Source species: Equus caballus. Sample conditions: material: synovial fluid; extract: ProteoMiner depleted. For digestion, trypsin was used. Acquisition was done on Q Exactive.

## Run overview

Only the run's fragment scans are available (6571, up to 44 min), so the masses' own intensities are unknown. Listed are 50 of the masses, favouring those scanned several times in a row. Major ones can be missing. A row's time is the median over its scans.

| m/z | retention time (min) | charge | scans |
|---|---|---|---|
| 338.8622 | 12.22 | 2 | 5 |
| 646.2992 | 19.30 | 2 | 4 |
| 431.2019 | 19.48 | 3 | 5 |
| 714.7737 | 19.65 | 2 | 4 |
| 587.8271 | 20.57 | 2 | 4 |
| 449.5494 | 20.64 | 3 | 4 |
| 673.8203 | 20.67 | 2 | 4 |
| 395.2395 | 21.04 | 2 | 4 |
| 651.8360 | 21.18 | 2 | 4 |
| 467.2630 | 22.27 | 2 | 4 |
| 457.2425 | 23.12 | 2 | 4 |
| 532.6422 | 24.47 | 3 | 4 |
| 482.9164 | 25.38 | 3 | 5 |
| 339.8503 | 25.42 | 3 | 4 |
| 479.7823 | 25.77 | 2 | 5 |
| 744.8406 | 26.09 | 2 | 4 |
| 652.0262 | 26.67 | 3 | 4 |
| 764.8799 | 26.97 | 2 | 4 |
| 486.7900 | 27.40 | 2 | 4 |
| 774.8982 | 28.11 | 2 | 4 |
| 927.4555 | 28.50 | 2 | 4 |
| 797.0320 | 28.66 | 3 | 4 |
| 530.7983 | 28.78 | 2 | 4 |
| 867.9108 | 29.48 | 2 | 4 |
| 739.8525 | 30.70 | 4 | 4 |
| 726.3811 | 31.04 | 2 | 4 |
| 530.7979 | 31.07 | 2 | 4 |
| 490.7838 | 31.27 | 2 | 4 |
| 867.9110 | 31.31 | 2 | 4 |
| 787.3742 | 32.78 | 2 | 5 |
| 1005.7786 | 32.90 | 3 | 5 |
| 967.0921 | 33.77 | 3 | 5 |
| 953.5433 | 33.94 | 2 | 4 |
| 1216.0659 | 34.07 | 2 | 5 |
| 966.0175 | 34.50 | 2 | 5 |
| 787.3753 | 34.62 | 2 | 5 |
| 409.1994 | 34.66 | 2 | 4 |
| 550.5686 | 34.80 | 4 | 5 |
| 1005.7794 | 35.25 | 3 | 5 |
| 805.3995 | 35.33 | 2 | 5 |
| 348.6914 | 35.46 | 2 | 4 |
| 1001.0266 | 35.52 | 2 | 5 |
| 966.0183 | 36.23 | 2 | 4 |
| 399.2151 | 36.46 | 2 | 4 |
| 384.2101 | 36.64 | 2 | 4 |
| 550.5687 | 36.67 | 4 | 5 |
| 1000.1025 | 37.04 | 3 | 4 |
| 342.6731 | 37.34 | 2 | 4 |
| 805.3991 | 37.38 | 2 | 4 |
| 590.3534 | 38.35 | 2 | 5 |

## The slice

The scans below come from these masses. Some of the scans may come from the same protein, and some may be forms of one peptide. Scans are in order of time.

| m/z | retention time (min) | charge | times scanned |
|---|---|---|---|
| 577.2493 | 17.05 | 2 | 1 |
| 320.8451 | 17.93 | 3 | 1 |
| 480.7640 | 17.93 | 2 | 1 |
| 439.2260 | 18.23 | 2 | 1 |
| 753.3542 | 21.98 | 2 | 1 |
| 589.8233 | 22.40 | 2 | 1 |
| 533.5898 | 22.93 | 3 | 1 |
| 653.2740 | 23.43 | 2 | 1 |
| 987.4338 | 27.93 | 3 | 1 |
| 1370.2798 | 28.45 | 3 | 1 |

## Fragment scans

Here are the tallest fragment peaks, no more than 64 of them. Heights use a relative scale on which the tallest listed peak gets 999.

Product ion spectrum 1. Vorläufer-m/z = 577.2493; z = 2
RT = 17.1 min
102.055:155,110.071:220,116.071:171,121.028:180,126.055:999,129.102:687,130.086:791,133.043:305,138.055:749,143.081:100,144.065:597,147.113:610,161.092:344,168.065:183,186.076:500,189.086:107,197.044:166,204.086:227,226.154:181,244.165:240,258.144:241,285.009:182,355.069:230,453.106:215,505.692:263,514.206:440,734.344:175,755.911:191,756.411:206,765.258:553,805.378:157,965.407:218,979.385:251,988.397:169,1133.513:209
Peak labels: Imm-E (102.055) | Imm-H (110.071) | y1-H2O (129.102) | y1-NH3 (130.086) | Imm-C(cam) (133.043) | y1 (147.113) | a2 (161.092) | b2 (189.086) | y2-H2O (258.144) | y6 (734.344) | b7 (765.258) | y7 (805.378) | y8 (965.407)
Call: TSC[+57.0215]AHADLEK with a sodium ion in place of a proton (+21.982 Da) (unlocalised)
Confidence: 0.90
From: Complement C5 (C5, A0A9L0RMF3)

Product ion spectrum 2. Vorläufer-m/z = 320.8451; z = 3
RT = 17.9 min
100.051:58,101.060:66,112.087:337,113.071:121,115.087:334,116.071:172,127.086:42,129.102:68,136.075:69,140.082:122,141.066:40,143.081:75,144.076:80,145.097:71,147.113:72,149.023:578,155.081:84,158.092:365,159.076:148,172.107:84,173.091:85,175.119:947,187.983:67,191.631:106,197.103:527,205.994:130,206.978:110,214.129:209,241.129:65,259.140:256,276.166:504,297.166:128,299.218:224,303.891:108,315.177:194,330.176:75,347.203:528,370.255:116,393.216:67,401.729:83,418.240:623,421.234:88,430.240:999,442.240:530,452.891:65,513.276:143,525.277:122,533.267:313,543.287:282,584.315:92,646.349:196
Peak labels: Imm-R-NH3 (112.087) | int AA-CO (115.087) | b2-H2O (141.066) | int AA (143.081) | int AT-CO (145.097) | int AT-H2O (155.081) | b3++ (158.092) | b2 (159.076) | int AT (173.091) | y1 (175.119) | int GR (214.129) | y2-NH3 (259.140) | y2 (276.166) | b3-H2O (297.166) | b3 (315.177) | y3-NH3 (330.176) | y3 (347.203) | y7-NH3++ (393.216) | y7++ (401.729) | y4 (418.240) | y8-H2O++ (421.234) | y8++ (430.240) | int GRID (442.240) | b5-H2O (525.277) | y5 (533.267) | b5 (543.287) | y6 (646.349)
Call: TGRIDAATR
Confidence: 0.99
From: Fibrinogen gamma chain (FGG, F6W2Y1)

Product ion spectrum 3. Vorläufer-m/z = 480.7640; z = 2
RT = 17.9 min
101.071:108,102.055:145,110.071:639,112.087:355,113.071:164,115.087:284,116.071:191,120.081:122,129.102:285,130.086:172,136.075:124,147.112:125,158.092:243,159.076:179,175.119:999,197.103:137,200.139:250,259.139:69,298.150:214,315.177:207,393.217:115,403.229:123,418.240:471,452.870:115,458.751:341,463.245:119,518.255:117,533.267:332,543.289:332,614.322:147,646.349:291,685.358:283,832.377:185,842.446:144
The same neutral mass as scan 2, in a different charge state and at about the same time. Recurring here: that scan's b2, b3, b5, y1, y4, y5 and y6.
Peak labels: Imm-R-NH3 (112.087) | y1-NH3 (158.092) | b2 (159.076) | y1 (175.119) | y2-NH3 (259.139) | b3-NH3 (298.150) | b3 (315.177) | y7-NH3++ (393.217) | y4 (418.240) | y5 (533.267) | b5 (543.289) | b6 (614.322) | y6 (646.349) | b7 (685.358) | y8-NH3 (842.446)
Call: TGRIDAATR
Confidence: 0.99
From: Fibrinogen gamma chain (FGG, F6W2Y1)

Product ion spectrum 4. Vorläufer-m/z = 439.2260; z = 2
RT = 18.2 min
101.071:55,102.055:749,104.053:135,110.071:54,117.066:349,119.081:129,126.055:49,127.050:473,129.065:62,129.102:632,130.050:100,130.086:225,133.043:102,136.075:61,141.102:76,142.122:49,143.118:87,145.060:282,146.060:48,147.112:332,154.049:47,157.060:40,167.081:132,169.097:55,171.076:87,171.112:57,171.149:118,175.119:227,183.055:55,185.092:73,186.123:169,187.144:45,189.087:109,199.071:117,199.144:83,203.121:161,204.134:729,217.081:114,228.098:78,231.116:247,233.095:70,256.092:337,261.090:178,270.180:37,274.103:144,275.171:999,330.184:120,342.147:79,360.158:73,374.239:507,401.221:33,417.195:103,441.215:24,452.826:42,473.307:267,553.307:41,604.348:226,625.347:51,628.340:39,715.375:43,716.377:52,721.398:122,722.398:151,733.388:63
Peak labels: int AG-CO (101.071) | Imm-E (102.055) | Imm-M (104.053) | a2 (117.066) | b2-H2O (127.050) | int AG (129.065) | y1-H2O (129.102) | y1-NH3 (130.086) | int VA-CO (143.118) | b2 (145.060) | y1 (147.112) | int VA (171.112) | int VV-CO (171.149) | y2-H2O (186.123) | int SE-CO (189.087) | int SE-H2O (199.071) | int VV (199.144) | int MV-CO (203.121) | y2 (204.134) | int SE (217.081) | int MV (231.116) | int EM-CO (233.095) | b3-H2O (256.092) | int EM (261.090) | int VVA (270.180) | b3 (274.103) | y3 (275.171) | int MVV (330.184) | int EMV-H2O (342.147) | int EMV (360.158) | y4 (374.239) | int MVVA (401.221) | y5 (473.307) | y6 (604.348) | y7-H2O (715.375) | y7 (733.388)
Call: GSEMVVAGK
Confidence: 0.99
From: Inter-alpha-trypsin inhibitor heavy chain 4 (ITIH4, A0A3Q2H3F6)

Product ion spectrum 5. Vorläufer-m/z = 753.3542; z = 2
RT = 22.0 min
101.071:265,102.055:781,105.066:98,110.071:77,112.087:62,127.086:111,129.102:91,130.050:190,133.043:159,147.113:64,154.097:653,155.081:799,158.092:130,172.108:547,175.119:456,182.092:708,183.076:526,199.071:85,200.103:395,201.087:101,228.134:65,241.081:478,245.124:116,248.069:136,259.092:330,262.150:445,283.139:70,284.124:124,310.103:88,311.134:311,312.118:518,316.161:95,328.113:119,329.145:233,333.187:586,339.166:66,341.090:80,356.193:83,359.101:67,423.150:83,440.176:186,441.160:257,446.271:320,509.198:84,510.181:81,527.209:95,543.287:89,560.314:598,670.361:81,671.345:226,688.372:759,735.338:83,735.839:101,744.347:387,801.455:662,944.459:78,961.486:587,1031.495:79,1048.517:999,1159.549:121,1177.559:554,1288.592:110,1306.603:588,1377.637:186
Peak labels: a1 (101.071) | Imm-E (102.055) | Imm-R-NH3 (112.087) | Imm-C(cam) (133.043) | y1-NH3 (158.092) | a2 (172.108) | y1 (175.119) | b2-H2O (182.092) | b2-NH3 (183.076) | b2 (200.103) | int AE (201.087) | int NL (228.134) | int EE-H2O (241.081) | y2-NH3 (245.124) | int SC[+57.0215] (248.069) | int EE (259.092) | y2 (262.150) | b3-H2O (311.134) | b3-NH3 (312.118) | y3-NH3 (316.161) | b3 (329.145) | y3 (333.187) | int LQN (356.193) | b4-H2O (440.176) | b4-NH3 (441.160) | y4 (446.271) | b5-H2O (527.209) | y5-NH3 (543.287) | y5 (560.314) | y6-H2O (670.361) | y6-NH3 (671.345) | y6 (688.372) | parent-H2O++ (744.347) | y7 (801.455) | y8-NH3 (944.459) | y8 (961.486) | y9-NH3 (1031.495) | y9 (1048.517) | y10-H2O (1159.549) | y10 (1177.559) | y11-H2O (1288.592) | y11 (1306.603) | y12 (1377.637)
Call: QAEESC[+57.0215]LQNLASR
Confidence: 0.99
From: Apolipoprotein A-II (APOA2, P83704)

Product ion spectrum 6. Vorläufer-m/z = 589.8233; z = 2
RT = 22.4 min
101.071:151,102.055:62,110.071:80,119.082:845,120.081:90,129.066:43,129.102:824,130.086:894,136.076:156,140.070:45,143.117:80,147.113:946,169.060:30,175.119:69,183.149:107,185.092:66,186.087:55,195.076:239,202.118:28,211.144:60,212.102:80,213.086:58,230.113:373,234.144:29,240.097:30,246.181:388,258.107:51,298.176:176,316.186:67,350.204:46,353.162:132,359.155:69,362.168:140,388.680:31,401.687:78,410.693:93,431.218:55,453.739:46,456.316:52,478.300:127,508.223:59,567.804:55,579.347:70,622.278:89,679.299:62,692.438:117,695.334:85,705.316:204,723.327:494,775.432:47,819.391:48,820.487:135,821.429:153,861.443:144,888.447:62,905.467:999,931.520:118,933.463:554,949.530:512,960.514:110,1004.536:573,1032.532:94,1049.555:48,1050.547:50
Peak labels: no assignments
Call: no reliable match

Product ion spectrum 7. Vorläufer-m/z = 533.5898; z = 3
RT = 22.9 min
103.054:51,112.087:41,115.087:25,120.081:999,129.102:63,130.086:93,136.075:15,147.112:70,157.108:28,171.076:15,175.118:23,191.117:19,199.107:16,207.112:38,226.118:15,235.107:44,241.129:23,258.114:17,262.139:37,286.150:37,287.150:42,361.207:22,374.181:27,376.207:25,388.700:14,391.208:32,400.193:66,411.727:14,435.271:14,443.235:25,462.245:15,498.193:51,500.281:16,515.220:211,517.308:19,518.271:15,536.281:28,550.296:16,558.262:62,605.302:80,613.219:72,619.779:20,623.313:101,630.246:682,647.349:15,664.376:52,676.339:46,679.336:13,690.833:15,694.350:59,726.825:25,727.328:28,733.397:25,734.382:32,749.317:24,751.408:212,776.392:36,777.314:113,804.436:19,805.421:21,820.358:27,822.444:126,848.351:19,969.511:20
Peak labels: Imm-R-NH3 (112.087) | Imm-F (120.081) | y1-H2O (129.102) | y1-NH3 (130.086) | y1 (147.112) | int SF-CO (207.112) | int SF (235.107) | b4++ (258.114) | y2 (262.139) | b2 (286.150) | y3 (361.207) | y6++ (376.207) | int SFR (391.208) | b3 (400.193) | y7++ (411.727) | int ASFR (462.245) | b4-NH3 (498.193) | y4-NH3 (500.281) | b4 (515.220) | y4 (517.308) | int FRVD (518.271) | b5-NH3 (613.219) | b10++ (619.779) | b5 (630.246) | y5-NH3 (647.349) | y5 (664.376) | b12++ (726.825) | b12++ isotope (727.328) | y6-H2O (733.397) | y6-NH3 (734.382) | a6 (749.317) | y6 (751.408) | b6 (777.314) | y7-H2O (804.436) | y7-NH3 (805.421) | a7 (820.358) | y7 (822.444) | b7 (848.351) | y8 (969.511)
Call: RENDDFASFRVDK
Confidence: 0.99
From: Histidine-rich glycoprotein (hrg, A0A915VF08)
Probable second peptide in the scan: TSTPEDFIR/2 at m/z 533.26, with y1 (175.118) | y3 (435.271) | y4 (550.296) | y5 (679.336) | y6 (776.392)

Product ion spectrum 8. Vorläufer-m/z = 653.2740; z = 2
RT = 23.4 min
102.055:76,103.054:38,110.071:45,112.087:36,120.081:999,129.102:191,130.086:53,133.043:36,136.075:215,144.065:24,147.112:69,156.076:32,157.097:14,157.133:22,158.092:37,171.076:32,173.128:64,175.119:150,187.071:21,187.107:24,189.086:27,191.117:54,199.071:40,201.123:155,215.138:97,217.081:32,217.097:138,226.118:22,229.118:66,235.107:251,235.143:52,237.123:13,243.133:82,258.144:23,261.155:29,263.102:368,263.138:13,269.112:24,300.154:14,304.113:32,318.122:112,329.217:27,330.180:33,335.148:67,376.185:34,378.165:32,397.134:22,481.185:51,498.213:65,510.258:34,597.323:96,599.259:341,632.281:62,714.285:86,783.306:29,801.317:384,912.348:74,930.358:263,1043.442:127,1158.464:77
Peak labels: Imm-E (102.055) | Imm-R-NH3 (112.087) | Imm-F (120.081) | Imm-C(cam) (133.043) | Imm-Y (136.075) | y1-NH3 (158.092) | y1 (175.119) | int ES-CO (189.086) | int ES-H2O (199.071) | int DL-CO (201.123) | int LE-CO (215.138) | int ES (217.081) | int DL (229.118) | a2 (235.107) | int LE (243.133) | b2 (263.102) | int SDT (304.113) | y2-NH3 (318.122) | y2 (335.148) | b3 (376.185) | y3-NH3 (481.185) | y3 (498.213) | y4 (599.259) | y5 (714.285) | y6-H2O (783.306) | y6 (801.317) | y7-H2O (912.348) | y7 (930.358) | y8 (1043.442) | y9 (1158.464)
Call: FDLESDTYC[+57.0215]R
Confidence: 0.99
From: Procollagen C-endopeptidase enhancer (PCOLCE, F6WZ69)

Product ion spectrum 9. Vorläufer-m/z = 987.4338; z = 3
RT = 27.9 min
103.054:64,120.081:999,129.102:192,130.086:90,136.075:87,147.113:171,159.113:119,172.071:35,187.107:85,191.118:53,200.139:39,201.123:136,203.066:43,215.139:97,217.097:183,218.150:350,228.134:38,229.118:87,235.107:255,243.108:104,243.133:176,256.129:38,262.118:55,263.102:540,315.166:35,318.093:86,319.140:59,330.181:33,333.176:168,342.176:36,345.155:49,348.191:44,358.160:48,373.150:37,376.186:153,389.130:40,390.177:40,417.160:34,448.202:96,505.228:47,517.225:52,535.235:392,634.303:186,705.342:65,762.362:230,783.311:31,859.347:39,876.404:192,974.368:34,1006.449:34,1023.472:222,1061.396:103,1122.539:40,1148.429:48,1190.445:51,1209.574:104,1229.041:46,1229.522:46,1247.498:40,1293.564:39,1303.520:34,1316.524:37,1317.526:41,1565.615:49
Peak labels: Imm-F (120.081) | y1-H2O (129.102) | y1-NH3 (130.086) | Imm-Y (136.075) | y1 (147.113) | int SV-CO (159.113) | int NG (172.071) | int SV (187.107) | y2-H2O (200.139) | y2-NH3 (201.123) | int SD (203.066) | int LE-CO (215.139) | y2 (218.150) | int GAV (228.134) | int DL (229.118) | a2 (235.107) | int NGA (243.108) | int LE (243.133) | int FN (262.118) | b2 (263.102) | y3-H2O (315.166) | int SDD (318.093) | int FNG (319.140) | y3 (333.176) | int NGAV (342.176) | a3 (348.191) | int DLE (358.160) | b3 (376.186) | int SDDA (389.130) | int FNGA (390.177) | int VSDD (417.160) | y4 (448.202) | b4 (505.228) | y5-H2O (517.225) | y5 (535.235) | y6 (634.303) | y7 (705.342) | y8 (762.362) | b12++ (783.311) | y9 (876.404) | y10-NH3 (1006.449) | y10 (1023.472) | y11 (1122.539) | y12 (1209.574) | b12 (1565.615)
Call: FDLESDTYC[+57.0215]RYDSVSVFNGAVSDDAK
Confidence: 0.99
From: Procollagen C-endopeptidase enhancer (PCOLCE, F6WZ69)

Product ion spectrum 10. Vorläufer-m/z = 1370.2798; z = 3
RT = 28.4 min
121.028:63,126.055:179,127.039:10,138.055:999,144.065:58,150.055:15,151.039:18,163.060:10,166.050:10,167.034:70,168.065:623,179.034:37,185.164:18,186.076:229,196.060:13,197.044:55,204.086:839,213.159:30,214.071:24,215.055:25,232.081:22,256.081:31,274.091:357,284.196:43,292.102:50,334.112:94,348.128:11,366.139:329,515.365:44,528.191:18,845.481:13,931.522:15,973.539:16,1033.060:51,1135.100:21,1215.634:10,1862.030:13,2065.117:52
Peak labels: oxonium HexNAc fragment (138.055) | oxonium HexNAc fragment (144.065) | oxonium HexNAc-2H2O (168.065) | a2 (185.164) | oxonium HexNAc-H2O (186.076) | oxonium HexNAc (204.086) | b2 (213.159) | oxonium NeuAc-H2O (274.091) | b3 (284.196) | oxonium NeuAc (292.102) | oxonium HexHexNAc (366.139) | y4 (515.365) | oxonium Hex2HexNAc (528.191) | y7 (845.481) | Y0++ (931.522) | Y1++ (1033.060) | b11-NH3 (1215.634) | Y0 (1862.030) | Y1 (2065.117)
Call: VLAITYLN[+2245.7990]ESQDLRVK at M+1
Confidence: 0.90
From: Histidine-rich glycoprotein (hrg, A0A915VF08)

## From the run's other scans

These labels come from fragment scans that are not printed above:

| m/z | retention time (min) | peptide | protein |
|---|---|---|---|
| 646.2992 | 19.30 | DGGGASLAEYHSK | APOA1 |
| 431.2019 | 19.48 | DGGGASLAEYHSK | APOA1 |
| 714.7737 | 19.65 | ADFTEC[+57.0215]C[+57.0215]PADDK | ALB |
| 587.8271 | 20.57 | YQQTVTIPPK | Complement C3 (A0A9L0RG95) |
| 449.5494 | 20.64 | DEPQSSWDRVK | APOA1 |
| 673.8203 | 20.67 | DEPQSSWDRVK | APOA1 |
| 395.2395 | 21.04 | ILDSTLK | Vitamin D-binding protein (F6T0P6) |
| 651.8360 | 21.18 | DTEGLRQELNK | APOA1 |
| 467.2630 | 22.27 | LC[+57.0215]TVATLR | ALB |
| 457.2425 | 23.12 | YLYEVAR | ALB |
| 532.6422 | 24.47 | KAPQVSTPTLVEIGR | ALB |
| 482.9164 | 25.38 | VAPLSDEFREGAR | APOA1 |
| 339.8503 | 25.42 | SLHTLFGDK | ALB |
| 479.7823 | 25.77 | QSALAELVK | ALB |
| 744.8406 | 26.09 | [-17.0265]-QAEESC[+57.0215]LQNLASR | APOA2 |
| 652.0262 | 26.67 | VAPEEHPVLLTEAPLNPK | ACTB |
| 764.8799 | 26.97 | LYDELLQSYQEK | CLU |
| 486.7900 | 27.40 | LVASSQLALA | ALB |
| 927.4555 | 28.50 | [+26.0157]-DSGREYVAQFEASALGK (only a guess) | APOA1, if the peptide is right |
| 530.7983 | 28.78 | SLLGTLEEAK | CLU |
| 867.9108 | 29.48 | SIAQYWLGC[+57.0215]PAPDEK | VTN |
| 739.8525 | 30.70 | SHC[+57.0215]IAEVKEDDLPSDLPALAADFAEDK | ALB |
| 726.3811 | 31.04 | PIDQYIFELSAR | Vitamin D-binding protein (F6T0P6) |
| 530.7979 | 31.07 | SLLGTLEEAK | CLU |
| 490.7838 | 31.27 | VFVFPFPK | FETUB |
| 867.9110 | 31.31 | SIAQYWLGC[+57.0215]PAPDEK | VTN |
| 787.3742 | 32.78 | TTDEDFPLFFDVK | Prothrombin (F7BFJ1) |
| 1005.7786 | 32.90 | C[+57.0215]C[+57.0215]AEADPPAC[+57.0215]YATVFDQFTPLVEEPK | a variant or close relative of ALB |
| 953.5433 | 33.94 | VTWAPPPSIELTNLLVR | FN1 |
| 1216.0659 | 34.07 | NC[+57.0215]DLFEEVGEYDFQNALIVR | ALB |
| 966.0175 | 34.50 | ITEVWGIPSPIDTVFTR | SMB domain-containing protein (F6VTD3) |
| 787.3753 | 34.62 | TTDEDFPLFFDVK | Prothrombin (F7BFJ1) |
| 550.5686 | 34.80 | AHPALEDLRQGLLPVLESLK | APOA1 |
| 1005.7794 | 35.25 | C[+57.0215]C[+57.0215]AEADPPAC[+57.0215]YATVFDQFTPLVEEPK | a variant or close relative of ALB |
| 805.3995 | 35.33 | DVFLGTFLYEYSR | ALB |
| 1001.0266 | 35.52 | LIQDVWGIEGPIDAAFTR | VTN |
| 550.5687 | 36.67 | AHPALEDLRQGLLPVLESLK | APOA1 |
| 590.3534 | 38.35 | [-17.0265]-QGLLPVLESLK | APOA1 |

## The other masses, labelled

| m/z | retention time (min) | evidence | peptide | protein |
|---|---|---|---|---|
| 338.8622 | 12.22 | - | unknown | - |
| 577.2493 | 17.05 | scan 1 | TSC[+57.0215]AHADLEK + a sodium ion in place of a proton (+21.982 Da) (site open) | Complement C5 (A0A9L0RMF3) |
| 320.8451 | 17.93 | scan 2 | TGRIDAATR | FGG |
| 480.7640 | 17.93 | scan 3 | TGRIDAATR | FGG |
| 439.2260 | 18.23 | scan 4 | GSEMVVAGK | ITIH4 |
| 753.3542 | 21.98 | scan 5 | QAEESC[+57.0215]LQNLASR | APOA2 |
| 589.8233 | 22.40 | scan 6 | unknown | - |
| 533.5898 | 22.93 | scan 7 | RENDDFASFRVDK | hrg |
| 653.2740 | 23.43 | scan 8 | FDLESDTYC[+57.0215]R | PCOLCE |
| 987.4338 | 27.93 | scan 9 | FDLESDTYC[+57.0215]RYDSVSVFNGAVSDDAK | PCOLCE |
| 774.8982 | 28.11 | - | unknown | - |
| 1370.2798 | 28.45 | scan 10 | VLAITYLN[+2245.7990]ESQDLRVK at M+1 | hrg |
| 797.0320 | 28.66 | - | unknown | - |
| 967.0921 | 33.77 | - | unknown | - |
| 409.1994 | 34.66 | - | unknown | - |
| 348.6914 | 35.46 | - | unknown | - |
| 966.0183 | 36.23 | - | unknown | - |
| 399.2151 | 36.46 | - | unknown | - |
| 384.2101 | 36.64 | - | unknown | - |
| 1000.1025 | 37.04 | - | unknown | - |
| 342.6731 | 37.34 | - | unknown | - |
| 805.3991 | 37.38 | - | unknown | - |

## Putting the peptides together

- Scans 7 and 10: 2 peptides of Histidine-rich glycoprotein (hrg, A0A915VF08). These scans cover residues 110-125 and 170-182 of its 509 residues.
- Scans 8 and 9: 2 peptides of Procollagen C-endopeptidase enhancer (PCOLCE, F6WZ69). These scans cover residues 241-266 of its 495 residues.